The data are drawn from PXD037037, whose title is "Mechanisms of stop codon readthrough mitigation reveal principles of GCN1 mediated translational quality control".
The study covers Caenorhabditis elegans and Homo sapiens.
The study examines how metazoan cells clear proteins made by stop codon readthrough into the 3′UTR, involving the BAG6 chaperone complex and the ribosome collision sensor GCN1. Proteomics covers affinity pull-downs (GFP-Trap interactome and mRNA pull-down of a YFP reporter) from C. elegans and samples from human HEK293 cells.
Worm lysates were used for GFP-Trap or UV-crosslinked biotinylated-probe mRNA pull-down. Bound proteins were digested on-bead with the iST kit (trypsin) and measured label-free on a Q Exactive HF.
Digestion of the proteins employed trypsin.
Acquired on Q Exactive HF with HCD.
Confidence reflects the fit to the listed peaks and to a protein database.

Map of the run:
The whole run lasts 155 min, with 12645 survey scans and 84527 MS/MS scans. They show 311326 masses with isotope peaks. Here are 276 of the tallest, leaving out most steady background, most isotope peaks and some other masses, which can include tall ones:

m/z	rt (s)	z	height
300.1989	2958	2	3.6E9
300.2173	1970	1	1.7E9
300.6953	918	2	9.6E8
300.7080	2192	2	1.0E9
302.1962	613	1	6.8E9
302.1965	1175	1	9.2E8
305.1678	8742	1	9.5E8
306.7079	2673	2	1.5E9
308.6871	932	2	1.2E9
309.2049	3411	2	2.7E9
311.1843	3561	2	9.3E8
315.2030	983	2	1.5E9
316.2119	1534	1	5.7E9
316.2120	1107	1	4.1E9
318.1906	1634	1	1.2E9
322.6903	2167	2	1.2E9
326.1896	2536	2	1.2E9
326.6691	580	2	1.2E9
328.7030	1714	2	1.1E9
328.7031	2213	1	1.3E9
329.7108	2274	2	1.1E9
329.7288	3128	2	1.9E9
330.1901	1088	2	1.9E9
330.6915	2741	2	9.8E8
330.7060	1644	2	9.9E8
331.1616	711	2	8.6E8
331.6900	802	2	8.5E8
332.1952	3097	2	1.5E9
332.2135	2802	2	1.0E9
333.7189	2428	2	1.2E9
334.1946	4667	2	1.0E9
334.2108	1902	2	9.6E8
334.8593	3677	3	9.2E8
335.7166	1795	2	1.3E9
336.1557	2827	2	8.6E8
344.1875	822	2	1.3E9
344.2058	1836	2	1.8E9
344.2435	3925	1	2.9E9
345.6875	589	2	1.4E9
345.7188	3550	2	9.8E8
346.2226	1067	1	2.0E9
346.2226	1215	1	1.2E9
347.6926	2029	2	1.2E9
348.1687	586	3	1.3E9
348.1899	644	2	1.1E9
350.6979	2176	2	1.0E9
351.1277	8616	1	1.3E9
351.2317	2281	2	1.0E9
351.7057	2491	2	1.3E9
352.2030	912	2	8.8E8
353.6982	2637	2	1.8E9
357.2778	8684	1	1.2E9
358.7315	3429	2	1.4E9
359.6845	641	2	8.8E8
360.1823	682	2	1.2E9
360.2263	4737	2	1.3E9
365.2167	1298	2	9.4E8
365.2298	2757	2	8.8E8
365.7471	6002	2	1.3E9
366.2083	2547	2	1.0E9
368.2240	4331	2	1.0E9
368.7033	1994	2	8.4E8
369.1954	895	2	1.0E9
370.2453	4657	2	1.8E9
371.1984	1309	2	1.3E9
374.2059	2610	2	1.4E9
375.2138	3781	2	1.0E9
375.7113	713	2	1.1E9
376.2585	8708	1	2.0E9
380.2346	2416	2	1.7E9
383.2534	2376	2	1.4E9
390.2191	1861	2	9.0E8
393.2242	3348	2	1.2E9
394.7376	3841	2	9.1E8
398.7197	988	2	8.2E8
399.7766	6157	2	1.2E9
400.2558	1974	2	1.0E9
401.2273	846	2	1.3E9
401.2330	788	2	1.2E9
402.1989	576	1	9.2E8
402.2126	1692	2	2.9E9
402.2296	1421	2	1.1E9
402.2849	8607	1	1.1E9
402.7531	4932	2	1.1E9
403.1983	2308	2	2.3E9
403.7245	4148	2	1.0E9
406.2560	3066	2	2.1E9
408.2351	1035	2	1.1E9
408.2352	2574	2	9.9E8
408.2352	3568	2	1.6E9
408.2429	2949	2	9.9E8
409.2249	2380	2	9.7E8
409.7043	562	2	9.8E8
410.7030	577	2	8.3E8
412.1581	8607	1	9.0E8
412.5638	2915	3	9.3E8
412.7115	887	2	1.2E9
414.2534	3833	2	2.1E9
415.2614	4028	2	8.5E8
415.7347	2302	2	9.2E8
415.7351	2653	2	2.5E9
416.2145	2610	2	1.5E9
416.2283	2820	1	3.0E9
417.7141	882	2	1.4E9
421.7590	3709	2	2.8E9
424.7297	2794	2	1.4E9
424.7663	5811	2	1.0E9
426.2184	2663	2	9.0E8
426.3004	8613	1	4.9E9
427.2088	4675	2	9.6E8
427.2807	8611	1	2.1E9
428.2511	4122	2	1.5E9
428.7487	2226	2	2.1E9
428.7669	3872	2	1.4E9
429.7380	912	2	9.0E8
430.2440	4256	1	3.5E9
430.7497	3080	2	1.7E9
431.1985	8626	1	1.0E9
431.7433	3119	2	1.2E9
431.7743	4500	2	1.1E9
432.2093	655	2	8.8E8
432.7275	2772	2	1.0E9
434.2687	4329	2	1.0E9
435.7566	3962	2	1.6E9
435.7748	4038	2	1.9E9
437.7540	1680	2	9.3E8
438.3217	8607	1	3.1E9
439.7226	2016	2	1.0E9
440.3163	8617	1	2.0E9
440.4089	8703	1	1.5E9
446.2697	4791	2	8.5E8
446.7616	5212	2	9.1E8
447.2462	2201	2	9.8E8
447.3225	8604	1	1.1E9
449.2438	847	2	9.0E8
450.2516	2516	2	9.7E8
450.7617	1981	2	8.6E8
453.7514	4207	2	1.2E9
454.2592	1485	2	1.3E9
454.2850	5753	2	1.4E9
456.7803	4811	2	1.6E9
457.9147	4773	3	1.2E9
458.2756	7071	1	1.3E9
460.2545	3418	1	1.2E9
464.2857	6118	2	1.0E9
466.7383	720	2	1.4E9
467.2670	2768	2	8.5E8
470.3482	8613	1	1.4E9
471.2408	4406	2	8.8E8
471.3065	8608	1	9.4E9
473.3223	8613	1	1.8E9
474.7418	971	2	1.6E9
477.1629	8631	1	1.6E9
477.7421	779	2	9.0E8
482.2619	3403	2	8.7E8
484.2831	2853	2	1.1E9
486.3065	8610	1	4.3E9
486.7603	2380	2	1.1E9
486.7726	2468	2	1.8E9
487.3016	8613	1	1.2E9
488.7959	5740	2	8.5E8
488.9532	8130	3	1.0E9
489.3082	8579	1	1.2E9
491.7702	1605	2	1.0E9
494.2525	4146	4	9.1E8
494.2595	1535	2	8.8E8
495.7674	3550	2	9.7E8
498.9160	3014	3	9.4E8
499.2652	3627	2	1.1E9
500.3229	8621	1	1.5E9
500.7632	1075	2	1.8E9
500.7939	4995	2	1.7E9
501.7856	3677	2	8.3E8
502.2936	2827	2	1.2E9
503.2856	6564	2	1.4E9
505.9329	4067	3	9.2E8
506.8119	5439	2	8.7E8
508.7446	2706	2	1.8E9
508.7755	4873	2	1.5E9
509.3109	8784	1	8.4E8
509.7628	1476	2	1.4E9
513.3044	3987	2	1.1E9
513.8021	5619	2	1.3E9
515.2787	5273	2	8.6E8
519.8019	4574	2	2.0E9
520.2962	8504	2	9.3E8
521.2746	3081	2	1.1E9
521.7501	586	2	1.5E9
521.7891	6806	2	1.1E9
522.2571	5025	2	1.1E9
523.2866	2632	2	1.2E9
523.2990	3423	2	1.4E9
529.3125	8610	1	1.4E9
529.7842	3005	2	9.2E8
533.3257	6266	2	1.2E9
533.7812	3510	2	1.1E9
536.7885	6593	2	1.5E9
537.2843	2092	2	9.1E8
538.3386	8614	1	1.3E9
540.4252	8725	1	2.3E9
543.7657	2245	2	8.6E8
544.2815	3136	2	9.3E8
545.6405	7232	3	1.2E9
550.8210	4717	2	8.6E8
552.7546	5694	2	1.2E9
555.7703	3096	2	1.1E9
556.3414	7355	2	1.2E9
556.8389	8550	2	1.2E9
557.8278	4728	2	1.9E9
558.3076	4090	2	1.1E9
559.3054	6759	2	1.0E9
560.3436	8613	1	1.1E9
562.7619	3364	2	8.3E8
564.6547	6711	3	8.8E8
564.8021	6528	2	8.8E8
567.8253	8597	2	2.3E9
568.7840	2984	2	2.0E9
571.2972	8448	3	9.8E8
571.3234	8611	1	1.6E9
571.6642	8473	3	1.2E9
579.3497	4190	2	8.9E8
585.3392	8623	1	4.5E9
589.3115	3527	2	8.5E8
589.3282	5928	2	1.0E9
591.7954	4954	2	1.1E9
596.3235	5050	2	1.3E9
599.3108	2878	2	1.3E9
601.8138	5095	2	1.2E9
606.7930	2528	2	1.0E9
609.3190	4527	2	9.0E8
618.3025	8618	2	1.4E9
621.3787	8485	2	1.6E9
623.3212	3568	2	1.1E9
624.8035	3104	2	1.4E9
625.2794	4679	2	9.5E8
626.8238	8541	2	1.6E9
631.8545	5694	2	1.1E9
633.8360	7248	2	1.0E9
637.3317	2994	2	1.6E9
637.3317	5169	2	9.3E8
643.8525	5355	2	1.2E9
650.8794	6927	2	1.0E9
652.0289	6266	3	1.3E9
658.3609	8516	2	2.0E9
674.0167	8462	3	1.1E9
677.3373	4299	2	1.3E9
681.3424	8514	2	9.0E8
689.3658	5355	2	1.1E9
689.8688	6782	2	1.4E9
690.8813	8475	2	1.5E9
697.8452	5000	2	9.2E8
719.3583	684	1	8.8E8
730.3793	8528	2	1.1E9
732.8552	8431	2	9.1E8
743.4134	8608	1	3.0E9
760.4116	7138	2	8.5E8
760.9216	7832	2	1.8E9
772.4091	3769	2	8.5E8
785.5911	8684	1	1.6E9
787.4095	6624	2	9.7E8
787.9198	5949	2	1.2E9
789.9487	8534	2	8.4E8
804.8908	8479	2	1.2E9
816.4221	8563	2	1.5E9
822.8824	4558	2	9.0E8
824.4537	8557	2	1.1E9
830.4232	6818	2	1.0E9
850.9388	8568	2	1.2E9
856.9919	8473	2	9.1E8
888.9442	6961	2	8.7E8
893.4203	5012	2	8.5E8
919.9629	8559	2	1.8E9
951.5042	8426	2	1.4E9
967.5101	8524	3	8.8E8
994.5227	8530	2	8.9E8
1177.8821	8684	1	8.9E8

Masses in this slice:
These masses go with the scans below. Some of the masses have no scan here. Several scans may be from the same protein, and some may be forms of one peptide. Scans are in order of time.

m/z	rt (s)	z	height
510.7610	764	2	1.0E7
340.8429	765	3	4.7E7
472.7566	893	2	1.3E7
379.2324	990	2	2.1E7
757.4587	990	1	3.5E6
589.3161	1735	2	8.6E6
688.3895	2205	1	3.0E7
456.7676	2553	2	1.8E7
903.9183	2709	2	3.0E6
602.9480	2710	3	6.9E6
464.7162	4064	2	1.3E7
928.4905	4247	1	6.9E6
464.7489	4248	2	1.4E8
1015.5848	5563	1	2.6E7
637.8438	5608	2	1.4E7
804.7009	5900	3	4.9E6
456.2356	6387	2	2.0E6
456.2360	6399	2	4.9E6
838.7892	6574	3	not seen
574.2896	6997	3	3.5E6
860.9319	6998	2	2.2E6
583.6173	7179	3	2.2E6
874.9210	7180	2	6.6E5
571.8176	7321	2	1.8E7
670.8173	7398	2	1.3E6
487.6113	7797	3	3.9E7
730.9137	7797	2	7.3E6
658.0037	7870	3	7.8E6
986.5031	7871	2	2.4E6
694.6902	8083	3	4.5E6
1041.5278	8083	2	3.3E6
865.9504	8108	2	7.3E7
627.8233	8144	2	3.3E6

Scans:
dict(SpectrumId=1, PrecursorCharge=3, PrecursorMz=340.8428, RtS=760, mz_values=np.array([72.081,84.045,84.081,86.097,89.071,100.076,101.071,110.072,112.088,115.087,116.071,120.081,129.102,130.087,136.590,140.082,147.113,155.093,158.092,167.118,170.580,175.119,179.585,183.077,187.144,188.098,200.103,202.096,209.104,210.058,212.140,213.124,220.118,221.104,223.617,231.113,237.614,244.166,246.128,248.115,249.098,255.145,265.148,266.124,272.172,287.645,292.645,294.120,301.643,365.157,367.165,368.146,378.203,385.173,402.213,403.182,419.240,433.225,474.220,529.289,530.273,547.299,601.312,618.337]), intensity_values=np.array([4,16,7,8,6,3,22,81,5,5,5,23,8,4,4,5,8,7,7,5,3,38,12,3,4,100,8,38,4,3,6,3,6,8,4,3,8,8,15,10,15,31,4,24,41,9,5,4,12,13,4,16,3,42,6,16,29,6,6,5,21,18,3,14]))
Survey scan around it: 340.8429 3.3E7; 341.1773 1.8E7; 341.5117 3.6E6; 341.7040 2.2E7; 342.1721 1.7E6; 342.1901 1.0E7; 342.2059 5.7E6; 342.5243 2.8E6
Possible sequences:
1) HQHAQFPR (very high)
Ions assigned: 175.119 is y1 | 272.172 is y2 | 136.590 is y2(2+) | 419.240 is y3 | 547.299 is y4 | 618.337 is y5 | 378.203 is y6(2+) | 266.124 is b2 | 403.182 is b3 | 202.096 is b3(2+) | 474.220 is b4 | 237.614 is b4(2+) | 301.643 is b5(2+) | 158.092 is y1-NH3 | 255.145 is y2-NH3 | 402.213 is y3-NH3 | 529.289 is y4-H2O | 530.273 is y4-NH3 | 601.312 is y5-NH3 | 248.115 is b2-H2O | 249.098 is b2-NH3 | 385.173 is b3-H2O | 200.103 is internal AQ | 209.104 is internal HA | 84.045 is Imm-Q-NH3 | 101.071 is Imm-Q | 110.072 is Imm-H | 112.088 is Imm-R-NH3 | 120.081 is Imm-F

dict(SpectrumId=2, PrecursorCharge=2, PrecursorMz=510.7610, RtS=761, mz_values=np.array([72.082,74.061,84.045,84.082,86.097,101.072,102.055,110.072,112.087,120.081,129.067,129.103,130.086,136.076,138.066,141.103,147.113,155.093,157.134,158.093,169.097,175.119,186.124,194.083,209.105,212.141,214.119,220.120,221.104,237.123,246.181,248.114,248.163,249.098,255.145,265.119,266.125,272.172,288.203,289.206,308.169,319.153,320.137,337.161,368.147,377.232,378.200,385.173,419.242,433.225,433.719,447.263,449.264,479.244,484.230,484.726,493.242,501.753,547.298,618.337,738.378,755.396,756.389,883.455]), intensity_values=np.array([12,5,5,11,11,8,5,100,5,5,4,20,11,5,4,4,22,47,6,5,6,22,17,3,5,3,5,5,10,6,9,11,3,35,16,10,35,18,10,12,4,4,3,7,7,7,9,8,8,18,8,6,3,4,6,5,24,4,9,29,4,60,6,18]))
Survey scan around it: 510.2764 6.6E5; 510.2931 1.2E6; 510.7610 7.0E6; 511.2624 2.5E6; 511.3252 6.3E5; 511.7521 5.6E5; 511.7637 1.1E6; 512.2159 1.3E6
The same neutral mass as scan 1, in a different charge state and at about the same time. Shared peaks include that scan's b2, y1, y2, y3, y4, y5 and y6(2+).
Possible sequences:
1) HQHAQFPR (very high)
Ions assigned: 175.119 is y1 | 272.172 is y2 | 419.242 is y3 | 547.298 is y4 | 618.337 is y5 | 755.396 is y6 | 378.200 is y6(2+) | 883.455 is y7 | 266.125 is b2 | 158.093 is y1-NH3 | 255.145 is y2-NH3 | 433.719 is y7-NH3(2+) | 248.114 is b2-H2O | 249.098 is b2-NH3 | 385.173 is b3-H2O | 501.753 is precursor-H2O(2+) | 209.105 is internal HA | 337.161 is internal QHA | 484.230 is internal HAQF | 84.045 is Imm-Q-NH3 | 101.072 is Imm-Q | 110.072 is Imm-H | 112.087 is Imm-R-NH3 | 120.081 is Imm-F

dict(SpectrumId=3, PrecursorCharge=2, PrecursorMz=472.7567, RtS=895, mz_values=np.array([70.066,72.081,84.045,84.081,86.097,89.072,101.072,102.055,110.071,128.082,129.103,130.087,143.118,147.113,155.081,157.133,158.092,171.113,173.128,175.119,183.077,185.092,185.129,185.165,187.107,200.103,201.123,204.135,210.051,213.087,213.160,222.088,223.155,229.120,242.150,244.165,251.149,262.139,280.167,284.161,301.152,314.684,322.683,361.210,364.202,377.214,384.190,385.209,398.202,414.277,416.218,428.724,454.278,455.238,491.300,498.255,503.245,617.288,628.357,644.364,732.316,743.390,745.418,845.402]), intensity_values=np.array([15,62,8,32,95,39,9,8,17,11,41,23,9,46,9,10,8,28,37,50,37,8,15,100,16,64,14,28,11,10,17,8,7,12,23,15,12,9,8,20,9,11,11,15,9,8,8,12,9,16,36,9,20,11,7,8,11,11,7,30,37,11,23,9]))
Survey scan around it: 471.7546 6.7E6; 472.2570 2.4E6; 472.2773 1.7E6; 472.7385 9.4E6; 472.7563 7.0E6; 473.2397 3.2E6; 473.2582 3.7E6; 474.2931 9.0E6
Possible sequences:
1) AQTPK(cm)VDK (moderate)
Ions assigned: 147.113 is y1 | 262.139 is y2 | 361.210 is y3 | 644.364 is y5 | 322.683 is y5(2+) | 745.418 is y6 | 200.103 is b2 | 301.152 is b3 | 398.202 is b4 | 129.103 is y1-H2O | 130.087 is y1-NH3 | 364.202 is y6-H2O(2+) | 428.724 is y7-NH3(2+) | 183.077 is b2-NH3 | 385.209 is internal TPK(cm) | 498.255 is internal PK(cm)VD | 70.066 is Imm-P | 72.081 is Imm-V | 84.045 is Imm-Q-NH3 | 84.081 is Imm-K-NH3 | 101.072 is Imm-Q

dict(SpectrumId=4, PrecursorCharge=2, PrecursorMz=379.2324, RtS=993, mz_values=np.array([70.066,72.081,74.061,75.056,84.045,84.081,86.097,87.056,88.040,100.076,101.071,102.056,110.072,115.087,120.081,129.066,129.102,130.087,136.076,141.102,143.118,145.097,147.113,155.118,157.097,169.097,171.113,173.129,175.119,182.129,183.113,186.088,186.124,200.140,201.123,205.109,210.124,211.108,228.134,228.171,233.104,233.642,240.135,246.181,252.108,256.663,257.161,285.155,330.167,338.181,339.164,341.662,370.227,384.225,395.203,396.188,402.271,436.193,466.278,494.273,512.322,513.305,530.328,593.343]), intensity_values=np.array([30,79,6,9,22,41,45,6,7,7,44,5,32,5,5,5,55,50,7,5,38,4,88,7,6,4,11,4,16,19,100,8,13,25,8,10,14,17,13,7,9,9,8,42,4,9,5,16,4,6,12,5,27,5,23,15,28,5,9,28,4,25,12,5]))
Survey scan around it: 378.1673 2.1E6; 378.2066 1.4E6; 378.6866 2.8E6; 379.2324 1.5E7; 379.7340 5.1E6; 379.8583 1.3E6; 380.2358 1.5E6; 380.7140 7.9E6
Possible sequences:
1) QVQGVVK (high)
Ions assigned: 147.113 is y1 | 246.181 is y2 | 402.271 is y4 | 530.328 is y5 | 228.134 is b2 | 129.102 is y1-H2O | 130.087 is y1-NH3 | 228.171 is y2-H2O | 513.305 is y5-NH3 | 210.124 is b2-H2O | 211.108 is b2-NH3 | 338.181 is b3-H2O | 339.164 is b3-NH3 | 395.203 is b4-H2O | 396.188 is b4-NH3 | 494.273 is b5-H2O | 593.343 is b6-H2O | 101.071 is a1 | 200.140 is a2 | 370.227 is precursor-H2O(2+) | 157.097 is internal GV | 186.088 is internal QG | 285.155 is internal VQG | 384.225 is internal VQGV | 72.081 is Imm-V | 84.045 is Imm-Q-NH3 | 84.081 is Imm-K-NH3

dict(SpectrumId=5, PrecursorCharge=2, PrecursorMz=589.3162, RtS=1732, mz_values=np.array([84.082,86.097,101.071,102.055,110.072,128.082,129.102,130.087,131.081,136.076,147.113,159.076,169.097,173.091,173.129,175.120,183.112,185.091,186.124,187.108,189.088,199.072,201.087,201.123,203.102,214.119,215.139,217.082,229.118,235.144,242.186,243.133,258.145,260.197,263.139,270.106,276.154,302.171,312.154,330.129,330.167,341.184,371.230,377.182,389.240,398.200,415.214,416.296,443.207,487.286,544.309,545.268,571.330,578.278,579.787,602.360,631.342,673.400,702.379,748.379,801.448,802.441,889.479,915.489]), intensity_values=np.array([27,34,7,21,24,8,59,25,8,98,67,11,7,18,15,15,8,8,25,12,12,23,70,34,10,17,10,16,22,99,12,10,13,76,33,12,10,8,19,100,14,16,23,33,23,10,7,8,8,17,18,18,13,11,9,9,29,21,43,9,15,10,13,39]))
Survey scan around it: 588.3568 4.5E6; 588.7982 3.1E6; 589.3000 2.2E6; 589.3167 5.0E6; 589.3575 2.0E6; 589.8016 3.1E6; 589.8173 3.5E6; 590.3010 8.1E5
Possible sequences:
1) YVNVASGPGK(cm)K (moderate)
Ions assigned: 147.113 is y1 | 487.286 is y4 | 544.309 is y5 | 631.342 is y6 | 702.379 is y7 | 801.448 is y8 | 915.489 is y9 | 263.139 is b2 | 377.182 is b3 | 129.102 is y1-H2O | 130.087 is y1-NH3 | 235.144 is a2 | 258.145 is internal VAS | 341.184 is internal PGK(cm) | 84.082 is Imm-K-NH3 | 136.076 is Imm-Y

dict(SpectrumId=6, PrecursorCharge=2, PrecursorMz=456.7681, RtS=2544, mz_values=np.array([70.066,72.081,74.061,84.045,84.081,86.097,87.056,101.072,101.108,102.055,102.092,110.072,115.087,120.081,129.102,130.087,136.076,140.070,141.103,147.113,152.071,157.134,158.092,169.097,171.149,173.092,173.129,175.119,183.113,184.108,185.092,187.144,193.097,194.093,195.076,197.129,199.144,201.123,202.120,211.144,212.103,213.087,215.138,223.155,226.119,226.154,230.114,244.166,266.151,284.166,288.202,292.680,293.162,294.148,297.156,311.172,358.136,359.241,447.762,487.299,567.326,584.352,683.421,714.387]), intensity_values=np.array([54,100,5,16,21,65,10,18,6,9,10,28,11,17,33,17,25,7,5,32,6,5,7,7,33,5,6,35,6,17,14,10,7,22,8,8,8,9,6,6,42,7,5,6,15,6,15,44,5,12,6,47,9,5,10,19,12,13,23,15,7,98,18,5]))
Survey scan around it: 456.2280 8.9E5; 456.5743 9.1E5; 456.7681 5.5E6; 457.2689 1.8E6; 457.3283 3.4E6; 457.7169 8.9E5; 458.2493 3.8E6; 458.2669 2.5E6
Possible sequences:
1) QTVPQALR (very high)
Ions assigned: 175.119 is y1 | 288.202 is y2 | 359.241 is y3 | 487.299 is y4 | 584.352 is y5 | 292.680 is y5(2+) | 683.421 is y6 | 230.114 is b2 | 158.092 is y1-NH3 | 567.326 is y5-NH3 | 284.166 is y5-NH3(2+) | 212.103 is b2-H2O | 213.087 is b2-NH3 | 311.172 is b3-H2O | 101.072 is a1 | 202.120 is a2 | 447.762 is precursor-H2O(2+) | 173.129 is internal TV-CO | 183.113 is internal TV-H2O | 197.129 is internal VP | 201.123 is internal TV | 226.119 is internal PQ | 297.156 is internal PQA | 70.066 is Imm-P | 72.081 is Imm-V | 74.061 is Imm-T | 84.045 is Imm-Q-NH3 | 86.097 is Imm-L/I

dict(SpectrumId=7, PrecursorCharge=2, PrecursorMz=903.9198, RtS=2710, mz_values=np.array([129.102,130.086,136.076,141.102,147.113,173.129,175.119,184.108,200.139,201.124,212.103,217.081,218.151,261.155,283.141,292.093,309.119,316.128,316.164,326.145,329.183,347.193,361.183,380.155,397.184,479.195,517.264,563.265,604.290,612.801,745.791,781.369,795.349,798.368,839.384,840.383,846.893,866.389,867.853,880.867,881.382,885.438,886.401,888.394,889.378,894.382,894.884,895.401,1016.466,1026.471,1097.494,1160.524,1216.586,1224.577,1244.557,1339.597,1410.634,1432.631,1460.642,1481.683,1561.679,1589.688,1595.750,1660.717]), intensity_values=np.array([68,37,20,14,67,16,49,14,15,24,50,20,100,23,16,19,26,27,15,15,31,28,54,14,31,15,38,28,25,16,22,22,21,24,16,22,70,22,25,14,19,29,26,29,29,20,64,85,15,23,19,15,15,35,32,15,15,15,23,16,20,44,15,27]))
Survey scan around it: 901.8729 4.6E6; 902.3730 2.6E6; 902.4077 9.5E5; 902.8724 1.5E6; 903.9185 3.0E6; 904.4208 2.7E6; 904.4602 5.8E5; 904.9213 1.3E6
Possible sequences:
1) NPNAADSRAEAFSEEAK (very high)
Ions assigned: 147.113 is y1 | 218.151 is y2 | 347.193 is y3 | 563.265 is y5 | 781.369 is y7 | 1224.577 is y11 | 612.801 is y11(2+) | 1339.597 is y12 | 1410.634 is y13 | 1481.683 is y14 | 1595.750 is y15 | 798.368 is y15(2+) | 846.893 is y16(2+) | 212.103 is b2 | 326.145 is b3 | 397.184 is b4 | 1026.471 is b10 | 1097.494 is b11 | 1244.557 is b12 | 1460.642 is b14 | 1589.688 is b15 | 795.349 is b15(2+) | 1660.717 is b16 | 129.102 is y1-H2O | 130.086 is y1-NH3 | 200.139 is y2-H2O | 201.124 is y2-NH3 | 329.183 is y3-H2O | 604.290 is y11-NH3(2+) | 309.119 is b3-NH3 | 380.155 is b4-NH3 | 184.108 is a2 | 1561.679 is a15 | 895.401 is precursor-NH3(2+) | 217.081 is internal SE | 283.141 is internal PNA

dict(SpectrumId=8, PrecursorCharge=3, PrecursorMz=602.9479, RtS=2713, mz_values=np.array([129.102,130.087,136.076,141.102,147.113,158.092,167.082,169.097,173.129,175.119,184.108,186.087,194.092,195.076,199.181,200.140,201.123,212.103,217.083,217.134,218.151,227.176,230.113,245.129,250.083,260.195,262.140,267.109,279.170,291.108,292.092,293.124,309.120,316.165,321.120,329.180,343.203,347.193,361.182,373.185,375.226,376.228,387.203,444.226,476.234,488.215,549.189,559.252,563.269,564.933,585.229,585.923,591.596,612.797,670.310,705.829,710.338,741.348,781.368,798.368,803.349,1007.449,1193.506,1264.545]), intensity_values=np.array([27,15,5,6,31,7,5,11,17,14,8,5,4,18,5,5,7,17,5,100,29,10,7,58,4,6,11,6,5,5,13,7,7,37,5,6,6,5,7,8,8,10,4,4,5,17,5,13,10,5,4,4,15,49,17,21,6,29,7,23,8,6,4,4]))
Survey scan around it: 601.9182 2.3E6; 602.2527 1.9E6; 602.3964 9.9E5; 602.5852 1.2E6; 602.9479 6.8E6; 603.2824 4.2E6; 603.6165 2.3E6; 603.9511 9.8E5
The same neutral mass as scan 7, at another charge and at about the same time. Recurring here: scan 7's b2, y1, y2, y3, y5, y7, y11(2+) and y15(2+).
Possible sequences:
1) NPNAADSRAEAFSEEAK (very high)
Ions assigned: 147.113 is y1 | 218.151 is y2 | 347.193 is y3 | 476.234 is y4 | 563.269 is y5 | 710.338 is y6 | 781.368 is y7 | 612.797 is y11(2+) | 670.310 is y12(2+) | 705.829 is y13(2+) | 741.348 is y14(2+) | 798.368 is y15(2+) | 564.933 is y16(3+) | 212.103 is b2 | 129.102 is y1-H2O | 130.087 is y1-NH3 | 200.140 is y2-H2O | 201.123 is y2-NH3 | 329.180 is y3-H2O | 194.092 is b2-H2O | 195.076 is b2-NH3 | 309.120 is b3-NH3 | 184.108 is a2

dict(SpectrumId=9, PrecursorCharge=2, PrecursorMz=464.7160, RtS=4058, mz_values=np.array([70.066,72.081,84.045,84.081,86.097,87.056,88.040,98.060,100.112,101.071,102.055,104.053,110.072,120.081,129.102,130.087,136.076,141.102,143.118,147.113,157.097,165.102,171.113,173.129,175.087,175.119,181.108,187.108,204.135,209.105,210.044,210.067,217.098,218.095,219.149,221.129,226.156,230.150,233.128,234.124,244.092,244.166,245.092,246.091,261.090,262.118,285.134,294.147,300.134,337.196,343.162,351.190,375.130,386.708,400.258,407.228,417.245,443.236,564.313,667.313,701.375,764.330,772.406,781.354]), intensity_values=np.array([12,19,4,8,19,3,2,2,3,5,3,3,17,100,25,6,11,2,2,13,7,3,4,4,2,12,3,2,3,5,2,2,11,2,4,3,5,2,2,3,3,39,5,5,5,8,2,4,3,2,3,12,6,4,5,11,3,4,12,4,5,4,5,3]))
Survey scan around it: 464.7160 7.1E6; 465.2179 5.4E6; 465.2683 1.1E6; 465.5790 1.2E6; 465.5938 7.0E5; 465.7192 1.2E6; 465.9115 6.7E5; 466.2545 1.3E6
Possible sequences:
1) FNMEYPK (very high)
Ions assigned: 147.113 is y1 | 244.166 is y2 | 407.228 is y3 | 667.313 is y5 | 781.354 is y6 | 262.118 is b2 | 129.102 is y1-H2O | 130.087 is y1-NH3 | 226.156 is y2-H2O | 764.330 is y6-NH3 | 245.092 is b2-NH3 | 234.124 is a2 | 218.095 is internal NM-CO | 246.091 is internal NM | 261.090 is internal ME | 70.066 is Imm-P | 84.045 is Imm-E-H2O | 84.081 is Imm-K-NH3 | 87.056 is Imm-N | 102.055 is Imm-E | 104.053 is Imm-M | 120.081 is Imm-F | 136.076 is Imm-Y

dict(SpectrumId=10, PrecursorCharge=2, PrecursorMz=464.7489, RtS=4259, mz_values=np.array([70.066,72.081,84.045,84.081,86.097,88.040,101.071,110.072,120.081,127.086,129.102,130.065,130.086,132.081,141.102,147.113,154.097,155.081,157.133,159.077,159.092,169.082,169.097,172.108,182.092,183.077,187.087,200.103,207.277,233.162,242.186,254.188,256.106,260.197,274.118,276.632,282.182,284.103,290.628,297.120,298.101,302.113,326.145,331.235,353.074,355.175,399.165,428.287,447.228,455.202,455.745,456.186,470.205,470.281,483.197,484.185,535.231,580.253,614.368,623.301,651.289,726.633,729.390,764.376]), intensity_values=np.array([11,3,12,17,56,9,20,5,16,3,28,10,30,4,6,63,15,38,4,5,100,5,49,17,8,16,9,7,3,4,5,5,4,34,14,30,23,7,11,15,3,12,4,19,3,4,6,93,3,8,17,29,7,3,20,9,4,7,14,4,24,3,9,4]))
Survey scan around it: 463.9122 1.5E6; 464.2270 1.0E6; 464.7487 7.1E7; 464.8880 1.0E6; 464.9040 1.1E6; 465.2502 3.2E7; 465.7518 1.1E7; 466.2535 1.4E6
Possible sequences:
1) QADWPAIK (very high)
Ions assigned: 147.113 is y1 | 260.197 is y2 | 331.235 is y3 | 428.287 is y4 | 614.368 is y5 | 729.390 is y6 | 200.103 is b2 | 129.102 is y1-H2O | 130.086 is y1-NH3 | 242.186 is y2-H2O | 182.092 is b2-H2O | 183.077 is b2-NH3 | 297.120 is b3-H2O | 298.101 is b3-NH3 | 483.197 is b4-H2O | 484.185 is b4-NH3 | 580.253 is b5-H2O | 651.289 is b6-H2O | 764.376 is b7-H2O | 101.071 is a1 | 172.108 is a2 | 455.745 is precursor-H2O(2+) | 141.102 is internal PA-CO | 169.097 is internal PA | 274.118 is internal DW-CO | 282.182 is internal PAI | 302.113 is internal DW | 355.175 is internal WPA | 399.165 is internal DWP | 470.205 is internal ADWP | 70.066 is Imm-P | 84.045 is Imm-Q-NH3 | 84.081 is Imm-K-NH3 | 86.097 is Imm-L/I | 88.040 is Imm-D | 159.092 is Imm-W

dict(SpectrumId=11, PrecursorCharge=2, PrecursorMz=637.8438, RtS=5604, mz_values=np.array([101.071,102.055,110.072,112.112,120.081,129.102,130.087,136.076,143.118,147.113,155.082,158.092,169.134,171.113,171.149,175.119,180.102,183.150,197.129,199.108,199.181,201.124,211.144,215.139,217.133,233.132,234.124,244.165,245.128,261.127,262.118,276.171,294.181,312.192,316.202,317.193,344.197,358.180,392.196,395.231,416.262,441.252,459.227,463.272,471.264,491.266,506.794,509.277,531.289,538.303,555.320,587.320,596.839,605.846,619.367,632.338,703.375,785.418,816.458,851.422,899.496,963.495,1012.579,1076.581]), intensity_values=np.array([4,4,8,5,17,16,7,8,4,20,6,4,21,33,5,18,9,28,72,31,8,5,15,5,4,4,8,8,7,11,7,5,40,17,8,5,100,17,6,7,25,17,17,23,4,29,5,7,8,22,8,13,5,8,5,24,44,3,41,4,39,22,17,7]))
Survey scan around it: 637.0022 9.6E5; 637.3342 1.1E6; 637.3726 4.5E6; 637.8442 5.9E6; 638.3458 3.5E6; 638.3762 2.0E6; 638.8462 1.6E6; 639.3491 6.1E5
Possible sequences:
1) TPIM(ox)LATDVAAR (very high)
Ions assigned: 175.119 is y1 | 317.193 is y3 | 416.262 is y4 | 531.289 is y5 | 632.338 is y6 | 703.375 is y7 | 816.458 is y8 | 963.495 is y9 | 1076.581 is y10 | 587.320 is y11(2+) | 199.108 is b2 | 312.192 is b3 | 459.227 is b4 | 158.092 is y1-NH3 | 899.496 is y9-CH4SO | 1012.579 is y10-CH4SO | 555.320 is y11-CH4SO(2+) | 294.181 is b3-H2O | 395.231 is b4-CH4SO | 171.113 is a2 | 605.846 is precursor-CH4SO(2+) | 358.180 is internal PIM(ox) | 471.264 is internal PIM(ox)L

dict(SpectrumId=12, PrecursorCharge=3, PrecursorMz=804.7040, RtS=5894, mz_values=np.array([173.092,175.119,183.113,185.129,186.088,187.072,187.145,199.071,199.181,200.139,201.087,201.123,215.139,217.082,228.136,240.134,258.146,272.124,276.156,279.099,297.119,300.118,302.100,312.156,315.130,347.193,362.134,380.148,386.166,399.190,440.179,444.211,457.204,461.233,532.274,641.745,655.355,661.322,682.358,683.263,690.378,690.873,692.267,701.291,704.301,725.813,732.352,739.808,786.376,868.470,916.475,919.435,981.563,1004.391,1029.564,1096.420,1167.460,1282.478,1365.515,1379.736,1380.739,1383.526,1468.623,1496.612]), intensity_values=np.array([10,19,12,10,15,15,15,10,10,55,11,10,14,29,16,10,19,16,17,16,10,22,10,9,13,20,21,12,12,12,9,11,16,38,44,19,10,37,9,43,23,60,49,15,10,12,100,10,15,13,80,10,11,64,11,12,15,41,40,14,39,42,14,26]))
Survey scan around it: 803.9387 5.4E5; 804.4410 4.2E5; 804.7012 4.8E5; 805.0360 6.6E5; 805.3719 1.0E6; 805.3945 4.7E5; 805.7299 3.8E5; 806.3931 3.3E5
Possible sequences:
1) ADDENRSSEYDTLLAAEANAEK (very high)
Ions assigned: 276.156 is y2 | 347.193 is y3 | 461.233 is y4 | 532.274 is y5 | 661.322 is y6 | 732.352 is y7 | 916.475 is y9 | 1029.564 is y10 | 187.072 is b2 | 302.100 is b3 | 701.291 is b6 | 1004.391 is b9 | 1167.460 is b10 | 1282.478 is b11 | 641.745 is b11(2+) | 1383.526 is b12 | 692.267 is b12(2+) | 1496.612 is b13 | 258.146 is y2-H2O | 444.211 is y4-NH3 | 786.376 is y8-NH3 | 1365.515 is b12-H2O | 739.808 is b13-H2O(2+) | 1468.623 is a13 | 173.092 is internal AE-CO | 185.129 is internal LA | 186.088 is internal AN | 187.145 is internal TL-CO | 199.071 is internal SE-H2O | 201.087 is internal AE | 215.139 is internal TL | 217.082 is internal SE | 272.124 is internal AAE | 279.099 is internal YD | 297.119 is internal EAN-H2O | 315.130 is internal EAN | 362.134 is internal SEY-H2O | 380.148 is internal SEY | 386.166 is internal AEAN

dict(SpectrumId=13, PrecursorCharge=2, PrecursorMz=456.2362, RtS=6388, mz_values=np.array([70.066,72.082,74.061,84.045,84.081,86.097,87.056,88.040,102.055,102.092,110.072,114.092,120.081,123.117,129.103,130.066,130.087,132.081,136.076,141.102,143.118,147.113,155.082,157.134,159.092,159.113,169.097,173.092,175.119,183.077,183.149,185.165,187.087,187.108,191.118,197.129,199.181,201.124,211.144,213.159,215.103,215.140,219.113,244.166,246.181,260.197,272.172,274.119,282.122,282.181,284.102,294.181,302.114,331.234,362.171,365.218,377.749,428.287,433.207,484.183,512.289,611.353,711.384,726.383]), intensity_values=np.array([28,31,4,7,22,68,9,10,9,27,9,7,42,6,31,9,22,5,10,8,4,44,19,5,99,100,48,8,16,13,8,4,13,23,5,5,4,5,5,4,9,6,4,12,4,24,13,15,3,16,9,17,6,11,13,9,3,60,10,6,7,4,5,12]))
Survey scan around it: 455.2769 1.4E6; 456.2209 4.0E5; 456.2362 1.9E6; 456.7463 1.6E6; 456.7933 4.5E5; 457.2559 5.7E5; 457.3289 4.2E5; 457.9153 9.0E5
Relative to scan 10, the neutral mass is about 17.03 Da lighter. Shared peaks include that scan's y1, y2, y3 and y4. Moved by the same mass: scan 10's b2 to 183.077.
Possible sequences:
1) (pyro)-QADWPAIK (very high)
Ions assigned: 147.113 is y1 | 260.197 is y2 | 331.234 is y3 | 428.287 is y4 | 183.077 is b2 | 484.183 is b4 | 129.103 is y1-H2O | 130.087 is y1-NH3 | 711.384 is y6-H2O | 84.045 is a1 | 155.082 is a2 | 282.181 is internal PAI | 70.066 is Imm-P | 84.081 is Imm-K-NH3 | 86.097 is Imm-L/I | 88.040 is Imm-D | 159.092 is Imm-W

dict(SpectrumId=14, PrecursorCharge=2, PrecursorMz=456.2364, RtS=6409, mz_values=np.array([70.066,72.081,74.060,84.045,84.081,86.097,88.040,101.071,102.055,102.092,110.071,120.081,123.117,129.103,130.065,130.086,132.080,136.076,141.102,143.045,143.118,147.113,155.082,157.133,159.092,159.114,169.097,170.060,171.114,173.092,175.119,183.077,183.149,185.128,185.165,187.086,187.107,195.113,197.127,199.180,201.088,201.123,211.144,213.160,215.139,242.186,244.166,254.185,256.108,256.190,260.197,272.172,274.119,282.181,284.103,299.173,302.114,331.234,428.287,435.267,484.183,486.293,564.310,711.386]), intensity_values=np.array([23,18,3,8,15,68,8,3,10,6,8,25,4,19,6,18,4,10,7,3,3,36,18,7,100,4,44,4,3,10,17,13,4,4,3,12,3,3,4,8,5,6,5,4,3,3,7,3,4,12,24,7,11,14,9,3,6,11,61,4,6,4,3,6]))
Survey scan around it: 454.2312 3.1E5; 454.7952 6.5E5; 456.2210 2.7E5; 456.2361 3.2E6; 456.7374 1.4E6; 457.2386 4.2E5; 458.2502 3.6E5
Same precursor as scan 13 and at about the same time. The peaks in common include scan 13's b2, b4, y1, y2, y3 and y4.
Possible sequences:
1) (pyro)-QADWPAIK (very high)
Ions assigned: 147.113 is y1 | 260.197 is y2 | 331.234 is y3 | 428.287 is y4 | 183.077 is b2 | 484.183 is b4 | 129.103 is y1-H2O | 130.086 is y1-NH3 | 242.186 is y2-H2O | 299.173 is y5-NH3(2+) | 711.386 is y6-H2O | 84.045 is a1 | 155.082 is a2 | 141.102 is internal PA-CO | 157.133 is internal AI-CO | 169.097 is internal PA | 185.128 is internal AI | 274.119 is internal DW-CO | 282.181 is internal PAI | 302.114 is internal DW | 70.066 is Imm-P | 84.081 is Imm-K-NH3 | 86.097 is Imm-L/I | 88.040 is Imm-D | 101.071 is Imm-Q | 159.092 is Imm-W

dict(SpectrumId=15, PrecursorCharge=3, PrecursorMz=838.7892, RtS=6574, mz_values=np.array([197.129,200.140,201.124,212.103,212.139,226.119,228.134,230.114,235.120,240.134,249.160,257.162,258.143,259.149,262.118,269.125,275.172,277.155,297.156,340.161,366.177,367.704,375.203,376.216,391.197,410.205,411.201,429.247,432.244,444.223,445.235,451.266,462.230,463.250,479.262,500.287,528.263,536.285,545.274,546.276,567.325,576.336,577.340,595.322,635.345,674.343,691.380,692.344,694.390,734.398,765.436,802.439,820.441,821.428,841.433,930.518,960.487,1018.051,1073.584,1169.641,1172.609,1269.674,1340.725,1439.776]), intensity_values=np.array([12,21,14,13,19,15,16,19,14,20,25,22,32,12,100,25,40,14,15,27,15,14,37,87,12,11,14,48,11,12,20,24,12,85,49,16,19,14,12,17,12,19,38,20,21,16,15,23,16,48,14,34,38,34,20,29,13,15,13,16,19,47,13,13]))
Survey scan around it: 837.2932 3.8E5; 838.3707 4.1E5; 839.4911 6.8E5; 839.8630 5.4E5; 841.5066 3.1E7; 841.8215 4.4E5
Possible sequences: no peptide assigned

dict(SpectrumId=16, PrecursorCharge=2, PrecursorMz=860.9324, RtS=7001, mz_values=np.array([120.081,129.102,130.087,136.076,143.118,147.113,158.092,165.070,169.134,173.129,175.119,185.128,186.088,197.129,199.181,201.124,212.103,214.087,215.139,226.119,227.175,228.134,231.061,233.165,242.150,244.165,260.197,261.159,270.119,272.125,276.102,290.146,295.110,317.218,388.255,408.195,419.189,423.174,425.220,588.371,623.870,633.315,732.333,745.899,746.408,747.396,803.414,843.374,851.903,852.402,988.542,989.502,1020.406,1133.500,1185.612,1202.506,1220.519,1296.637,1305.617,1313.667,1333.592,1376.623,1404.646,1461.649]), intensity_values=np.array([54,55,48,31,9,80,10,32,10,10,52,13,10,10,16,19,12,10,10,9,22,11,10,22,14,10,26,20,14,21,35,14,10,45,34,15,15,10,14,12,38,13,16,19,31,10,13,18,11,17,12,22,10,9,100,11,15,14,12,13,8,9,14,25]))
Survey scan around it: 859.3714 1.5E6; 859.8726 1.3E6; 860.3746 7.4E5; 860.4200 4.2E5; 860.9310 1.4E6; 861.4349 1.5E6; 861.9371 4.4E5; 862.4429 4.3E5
Possible sequences:
1) DDEDFRNQLSLAGLK (very high)
Ions assigned: 147.113 is y1 | 260.197 is y2 | 317.218 is y3 | 388.255 is y4 | 588.371 is y6 | 623.870 is y11(2+) | 745.899 is y13(2+) | 803.414 is y14(2+) | 231.061 is b2 | 1020.406 is b8 | 1133.500 is b9 | 1220.519 is b10 | 1333.592 is b11 | 1404.646 is b12 | 1461.649 is b13 | 129.102 is y1-H2O | 130.087 is y1-NH3 | 1202.506 is b10-H2O | 242.150 is internal LAG | 120.081 is Imm-F

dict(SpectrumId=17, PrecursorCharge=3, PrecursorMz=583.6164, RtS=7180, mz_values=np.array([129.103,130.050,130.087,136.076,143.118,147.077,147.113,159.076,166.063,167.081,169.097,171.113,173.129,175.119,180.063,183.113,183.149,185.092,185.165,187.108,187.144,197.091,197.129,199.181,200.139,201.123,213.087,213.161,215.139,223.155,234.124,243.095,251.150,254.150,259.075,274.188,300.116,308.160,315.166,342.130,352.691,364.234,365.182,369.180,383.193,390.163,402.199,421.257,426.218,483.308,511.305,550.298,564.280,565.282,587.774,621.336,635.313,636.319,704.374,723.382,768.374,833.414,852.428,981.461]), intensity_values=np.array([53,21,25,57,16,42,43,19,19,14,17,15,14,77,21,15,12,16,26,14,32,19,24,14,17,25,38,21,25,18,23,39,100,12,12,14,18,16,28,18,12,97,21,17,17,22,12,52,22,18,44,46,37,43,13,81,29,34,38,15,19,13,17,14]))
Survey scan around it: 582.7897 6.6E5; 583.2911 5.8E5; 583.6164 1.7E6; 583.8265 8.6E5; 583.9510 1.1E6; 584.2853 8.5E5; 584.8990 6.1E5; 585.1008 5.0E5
Possible sequences:
1) LHLFPDEEM(ox)AEFVR (very high)
Ions assigned: 175.119 is y1 | 274.188 is y2 | 421.257 is y3 | 550.298 is y4 | 621.336 is y5 | 768.374 is y6 | 251.150 is b2 | 364.234 is b3 | 511.305 is b4 | 723.382 is b6 | 852.428 is b7 | 981.461 is b8 | 704.374 is y6-CH4SO | 833.414 is y7-CH4SO | 223.155 is a2 | 483.308 is a4 | 342.130 is internal PDE

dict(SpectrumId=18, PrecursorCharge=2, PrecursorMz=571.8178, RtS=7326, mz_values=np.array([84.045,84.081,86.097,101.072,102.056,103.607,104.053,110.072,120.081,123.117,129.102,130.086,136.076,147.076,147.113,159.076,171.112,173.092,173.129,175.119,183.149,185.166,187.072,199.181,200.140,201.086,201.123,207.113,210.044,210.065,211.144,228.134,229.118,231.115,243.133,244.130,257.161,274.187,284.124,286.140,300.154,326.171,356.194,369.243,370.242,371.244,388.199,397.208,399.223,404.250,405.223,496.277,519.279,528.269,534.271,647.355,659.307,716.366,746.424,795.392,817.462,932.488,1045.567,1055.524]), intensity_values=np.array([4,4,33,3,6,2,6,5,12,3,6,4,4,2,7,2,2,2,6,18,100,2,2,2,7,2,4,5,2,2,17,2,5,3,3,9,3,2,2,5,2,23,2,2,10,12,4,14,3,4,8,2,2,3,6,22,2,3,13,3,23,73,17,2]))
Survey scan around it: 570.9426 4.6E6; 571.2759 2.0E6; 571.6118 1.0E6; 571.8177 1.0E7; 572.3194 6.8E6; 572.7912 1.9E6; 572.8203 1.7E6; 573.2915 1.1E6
Possible sequences:
1) PIDAVIEMVR (very high)
Ions assigned: 175.119 is y1 | 274.187 is y2 | 534.271 is y4 | 647.355 is y5 | 746.424 is y6 | 817.462 is y7 | 932.488 is y8 | 1045.567 is y9 | 211.144 is b2 | 326.171 is b3 | 397.208 is b4 | 496.277 is b5 | 257.161 is y2-NH3 | 388.199 is y3-NH3 | 183.149 is a2 | 159.076 is internal DA-CO | 171.112 is internal AV | 187.072 is internal DA | 201.123 is internal ID-CO | 229.118 is internal ID | 231.115 is internal MV | 243.133 is internal IE | 286.140 is internal DAV | 300.154 is internal IDA | 399.223 is internal IDAV | 84.045 is Imm-E-H2O | 86.097 is Imm-L/I | 102.056 is Imm-E | 104.053 is Imm-M

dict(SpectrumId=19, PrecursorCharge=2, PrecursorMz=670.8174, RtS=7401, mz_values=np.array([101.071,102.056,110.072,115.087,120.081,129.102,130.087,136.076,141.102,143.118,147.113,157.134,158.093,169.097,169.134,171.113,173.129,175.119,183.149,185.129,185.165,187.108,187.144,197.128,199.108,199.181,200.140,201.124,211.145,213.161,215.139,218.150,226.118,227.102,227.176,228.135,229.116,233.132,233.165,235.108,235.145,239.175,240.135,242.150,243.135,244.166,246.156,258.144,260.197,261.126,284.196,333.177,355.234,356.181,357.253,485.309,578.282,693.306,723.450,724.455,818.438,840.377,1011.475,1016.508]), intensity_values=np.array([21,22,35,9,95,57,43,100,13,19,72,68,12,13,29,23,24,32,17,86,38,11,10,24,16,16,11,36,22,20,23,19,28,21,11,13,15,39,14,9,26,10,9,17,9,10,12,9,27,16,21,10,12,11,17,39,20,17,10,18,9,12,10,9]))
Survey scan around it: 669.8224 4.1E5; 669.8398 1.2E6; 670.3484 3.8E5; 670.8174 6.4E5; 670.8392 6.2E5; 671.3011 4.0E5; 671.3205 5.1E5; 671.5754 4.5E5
Possible sequences:
1) M(ox)LDM(ox)GFEPQIK (very high)
Ions assigned: 147.113 is y1 | 260.197 is y2 | 485.309 is y4 | 818.438 is y7 | 261.126 is b2 | 129.102 is y1-H2O | 130.087 is y1-NH3 | 1016.508 is y9-CH4SO | 197.128 is b2-CH4SO | 233.132 is a2 | 101.071 is Imm-Q | 102.056 is Imm-E | 120.081 is Imm-F

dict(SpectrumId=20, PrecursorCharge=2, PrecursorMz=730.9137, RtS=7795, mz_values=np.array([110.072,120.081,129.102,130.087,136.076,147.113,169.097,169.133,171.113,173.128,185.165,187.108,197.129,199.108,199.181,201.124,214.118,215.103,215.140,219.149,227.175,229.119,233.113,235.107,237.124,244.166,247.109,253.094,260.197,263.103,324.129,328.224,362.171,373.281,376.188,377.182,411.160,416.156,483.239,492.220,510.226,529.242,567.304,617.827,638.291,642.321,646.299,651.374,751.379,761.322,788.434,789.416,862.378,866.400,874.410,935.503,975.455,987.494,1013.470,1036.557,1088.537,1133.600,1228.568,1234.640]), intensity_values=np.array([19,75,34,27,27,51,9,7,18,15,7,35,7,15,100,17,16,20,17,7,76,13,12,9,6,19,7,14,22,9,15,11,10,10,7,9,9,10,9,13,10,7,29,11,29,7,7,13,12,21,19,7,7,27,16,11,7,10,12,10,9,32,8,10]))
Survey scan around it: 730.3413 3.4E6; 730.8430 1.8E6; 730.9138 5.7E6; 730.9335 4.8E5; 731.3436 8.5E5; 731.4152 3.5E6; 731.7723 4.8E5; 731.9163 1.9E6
Possible sequences:
1) LLTPTFHYDILK (very high)
Ions assigned: 147.113 is y1 | 260.197 is y2 | 373.281 is y3 | 651.374 is y5 | 788.434 is y6 | 935.503 is y7 | 1036.557 is y8 | 1133.600 is y9 | 567.304 is y9(2+) | 1234.640 is y10 | 617.827 is y10(2+) | 227.175 is b2 | 328.224 is b3 | 1088.537 is b9 | 129.102 is y1-H2O | 130.087 is y1-NH3 | 199.181 is a2 | 171.113 is internal TP-CO | 197.129 is internal LT-H2O | 199.108 is internal TP | 201.124 is internal DI-CO | 215.140 is internal LT | 229.119 is internal DI | 416.156 is internal HYD | 483.239 is internal PTFH | 529.242 is internal HYDI | 646.299 is internal PTFHY | 761.322 is internal PTFHYD | 110.072 is Imm-H | 120.081 is Imm-F | 136.076 is Imm-Y

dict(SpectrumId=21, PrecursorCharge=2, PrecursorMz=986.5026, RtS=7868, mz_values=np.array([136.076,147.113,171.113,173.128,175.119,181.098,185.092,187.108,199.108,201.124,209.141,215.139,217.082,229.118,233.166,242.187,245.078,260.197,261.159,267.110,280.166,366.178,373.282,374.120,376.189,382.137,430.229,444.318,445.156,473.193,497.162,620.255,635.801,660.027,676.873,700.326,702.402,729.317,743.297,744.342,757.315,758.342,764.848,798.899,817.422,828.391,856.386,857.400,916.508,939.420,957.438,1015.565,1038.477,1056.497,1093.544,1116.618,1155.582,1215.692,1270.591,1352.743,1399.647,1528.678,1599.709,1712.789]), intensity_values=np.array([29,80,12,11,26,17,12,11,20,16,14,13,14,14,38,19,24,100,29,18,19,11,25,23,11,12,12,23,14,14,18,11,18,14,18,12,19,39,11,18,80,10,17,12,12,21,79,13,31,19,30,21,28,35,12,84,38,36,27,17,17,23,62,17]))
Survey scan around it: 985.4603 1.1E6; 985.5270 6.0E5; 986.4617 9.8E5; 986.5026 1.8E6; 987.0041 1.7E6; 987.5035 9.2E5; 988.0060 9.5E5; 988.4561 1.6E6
Possible sequences:
1) LFDDEHVTVVDEEAILK (very high)
Ions assigned: 147.113 is y1 | 260.197 is y2 | 373.282 is y3 | 444.318 is y4 | 702.402 is y6 | 817.422 is y7 | 916.508 is y8 | 1015.565 is y9 | 1116.618 is y10 | 1215.692 is y11 | 1352.743 is y12 | 676.873 is y12(2+) | 798.899 is y14(2+) | 261.159 is b2 | 376.189 is b3 | 620.255 is b5 | 757.315 is b6 | 856.386 is b7 | 957.438 is b8 | 1056.497 is b9 | 1155.582 is b10 | 1270.591 is b11 | 635.801 is b11(2+) | 1399.647 is b12 | 700.326 is b12(2+) | 1528.678 is b13 | 764.848 is b13(2+) | 1599.709 is b14 | 1712.789 is b15 | 242.187 is y2-H2O | 939.420 is b8-H2O | 1038.477 is b9-H2O | 233.166 is a2 | 729.317 is a6 | 828.391 is a7 | 173.128 is internal VT-CO | 201.124 is internal VT | 217.082 is internal DE-CO | 245.078 is internal DE | 267.110 is internal EH | 366.178 is internal EHV | 374.120 is internal DEE | 382.137 is internal DEH | 445.156 is internal DEEA | 497.162 is internal DDEH

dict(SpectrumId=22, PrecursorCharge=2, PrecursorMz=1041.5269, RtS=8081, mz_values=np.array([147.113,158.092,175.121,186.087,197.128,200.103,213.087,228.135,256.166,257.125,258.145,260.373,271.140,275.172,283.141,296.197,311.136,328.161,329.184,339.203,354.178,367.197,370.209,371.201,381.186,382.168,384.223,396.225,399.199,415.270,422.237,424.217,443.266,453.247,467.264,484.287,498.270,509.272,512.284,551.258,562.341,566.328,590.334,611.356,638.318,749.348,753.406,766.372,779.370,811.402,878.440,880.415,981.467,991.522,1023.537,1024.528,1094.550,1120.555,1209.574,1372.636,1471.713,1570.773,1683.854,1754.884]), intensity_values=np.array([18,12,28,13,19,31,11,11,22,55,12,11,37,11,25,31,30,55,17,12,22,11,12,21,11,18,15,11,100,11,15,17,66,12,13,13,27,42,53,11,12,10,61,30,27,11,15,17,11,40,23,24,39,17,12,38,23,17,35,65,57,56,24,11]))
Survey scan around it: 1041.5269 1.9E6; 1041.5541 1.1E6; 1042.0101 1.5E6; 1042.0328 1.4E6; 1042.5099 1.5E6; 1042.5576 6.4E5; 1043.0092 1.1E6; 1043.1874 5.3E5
Possible sequences:
1) GAQAAIVVYDITNQESFQK (very high)
Ions assigned: 147.113 is y1 | 275.172 is y2 | 422.237 is y3 | 509.272 is y4 | 638.318 is y5 | 766.372 is y6 | 880.415 is y7 | 981.467 is y8 | 1094.550 is y9 | 1209.574 is y10 | 1372.636 is y11 | 1471.713 is y12 | 1570.773 is y13 | 1683.854 is y14 | 1754.884 is y15 | 257.125 is b3 | 328.161 is b4 | 399.199 is b5 | 512.284 is b6 | 611.356 is b7 | 258.145 is y2-NH3 | 749.348 is y6-NH3 | 311.136 is b4-NH3 | 381.186 is b5-H2O | 382.168 is b5-NH3 | 371.201 is a5 | 484.287 is a6 | 200.103 is internal AQ | 256.166 is internal AAI | 271.140 is internal AQA | 329.184 is internal ITN | 384.223 is internal QAAI

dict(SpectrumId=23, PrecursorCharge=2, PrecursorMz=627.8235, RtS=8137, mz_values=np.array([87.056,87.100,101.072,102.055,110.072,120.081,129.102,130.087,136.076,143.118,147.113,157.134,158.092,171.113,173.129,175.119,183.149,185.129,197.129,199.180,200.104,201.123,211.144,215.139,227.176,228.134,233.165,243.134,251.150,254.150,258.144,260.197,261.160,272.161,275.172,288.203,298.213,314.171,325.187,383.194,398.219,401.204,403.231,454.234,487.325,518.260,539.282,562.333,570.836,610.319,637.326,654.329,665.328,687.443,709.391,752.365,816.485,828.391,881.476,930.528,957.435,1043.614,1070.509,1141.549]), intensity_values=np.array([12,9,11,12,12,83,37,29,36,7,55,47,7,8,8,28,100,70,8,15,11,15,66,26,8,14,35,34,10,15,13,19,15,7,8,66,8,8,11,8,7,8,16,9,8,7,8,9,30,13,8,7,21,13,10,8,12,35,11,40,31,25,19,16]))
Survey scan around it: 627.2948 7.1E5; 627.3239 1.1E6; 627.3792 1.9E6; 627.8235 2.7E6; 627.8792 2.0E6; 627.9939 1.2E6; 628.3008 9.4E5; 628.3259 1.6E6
Possible sequences:
1) IALEYFDDLR (very high)
Ions assigned: 175.119 is y1 | 288.203 is y2 | 403.231 is y3 | 518.260 is y4 | 665.328 is y5 | 828.391 is y6 | 957.435 is y7 | 1070.509 is y8 | 1141.549 is y9 | 185.129 is b2 | 298.213 is b3 | 158.092 is y1-NH3 | 157.134 is a2 | 314.171 is internal ALE | 102.055 is Imm-E | 120.081 is Imm-F | 136.076 is Imm-Y
Further peaks fit a co-eluting peptide: LPLNESLNLLK (2+), giving 147.113 is y1 | 211.144 is b2 | 260.197 is y2 | 487.325 is y4 | 687.443 is y6 | 816.485 is y7 | 881.476 is b8 | 930.528 is y8 | 1043.614 is y9

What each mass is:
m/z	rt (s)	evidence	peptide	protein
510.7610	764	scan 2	HQHAQFPR	asg-2
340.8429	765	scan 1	HQHAQFPR	asg-2
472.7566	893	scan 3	AQTPK(cm)VDK (uncertain)	fau-1, if the peptide is right
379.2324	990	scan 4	QVQGVVK	mrpl-13
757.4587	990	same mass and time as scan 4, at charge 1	QVQGVVK	mrpl-13
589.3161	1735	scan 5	YVNVASGPGK(cm)K (uncertain)	fau-1, if the peptide is right
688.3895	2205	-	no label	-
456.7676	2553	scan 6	QTVPQALR	ddx-17
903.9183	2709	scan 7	NPNAADSRAEAFSEEAK	tsn-1
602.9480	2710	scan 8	NPNAADSRAEAFSEEAK	tsn-1
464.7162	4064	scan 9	FNMEYPK	mrpl-13
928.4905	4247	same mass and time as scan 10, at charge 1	QADWPAIK	asg-2
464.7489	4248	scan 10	QADWPAIK	asg-2
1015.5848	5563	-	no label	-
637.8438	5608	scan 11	TPIM(ox)LATDVAAR	ddx-17
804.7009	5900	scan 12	ADDENRSSEYDTLLAAEANAEK	tsn-1
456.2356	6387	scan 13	(pyro)-QADWPAIK	asg-2
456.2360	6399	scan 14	(pyro)-QADWPAIK	asg-2
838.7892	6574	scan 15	no label	-
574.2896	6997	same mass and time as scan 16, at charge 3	DDEDFRNQLSLAGLK	txl-1
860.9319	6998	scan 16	DDEDFRNQLSLAGLK	txl-1
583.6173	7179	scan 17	LHLFPDEEM(ox)AEFVR	mrpl-13
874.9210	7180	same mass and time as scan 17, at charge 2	LHLFPDEEM(ox)AEFVR	mrpl-13
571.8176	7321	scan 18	PIDAVIEMVR	tsn-1
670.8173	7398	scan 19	M(ox)LDM(ox)GFEPQIK	ddx-17
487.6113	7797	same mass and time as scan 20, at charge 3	LLTPTFHYDILK	cyp-31a3
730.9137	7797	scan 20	LLTPTFHYDILK	cyp-31a3
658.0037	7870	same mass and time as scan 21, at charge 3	LFDDEHVTVVDEEAILK	usp-14
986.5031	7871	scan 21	LFDDEHVTVVDEEAILK	usp-14
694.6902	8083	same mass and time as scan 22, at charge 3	GAQAAIVVYDITNQESFQK	rab-5
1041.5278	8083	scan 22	GAQAAIVVYDITNQESFQK	rab-5
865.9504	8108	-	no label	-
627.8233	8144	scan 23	IALEYFDDLR	spl-3

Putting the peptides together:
- Scans 1, 2, 10, 13 and 14: 2 peptides of Probable ATP synthase subunit g 2, mitochondrial (asg-2, Q18803). These scans cover residues 22-29 and 47-54 of its 131 residues.
- Scans 4, 9 and 17: 3 peptides of Ribosomal protein L13 (mrpl-13, Q95QL2). These scans cover residues 84-90, 130-143 and 152-158 of its 205 residues.
- Scans 6, 11 and 19: 3 peptides of RNA helicase (ddx-17, Q9XUW5). These scans cover residues 288-298, 427-438 and 500-507 of its 561 residues.
- Scans 7, 8, 12 and 18: 3 peptides of Staphylococcal nuclease domain-containing protein 1 (tsn-1, Q19328). These scans cover residues 194-203, 233-249 and 463-484 of its 914 residues.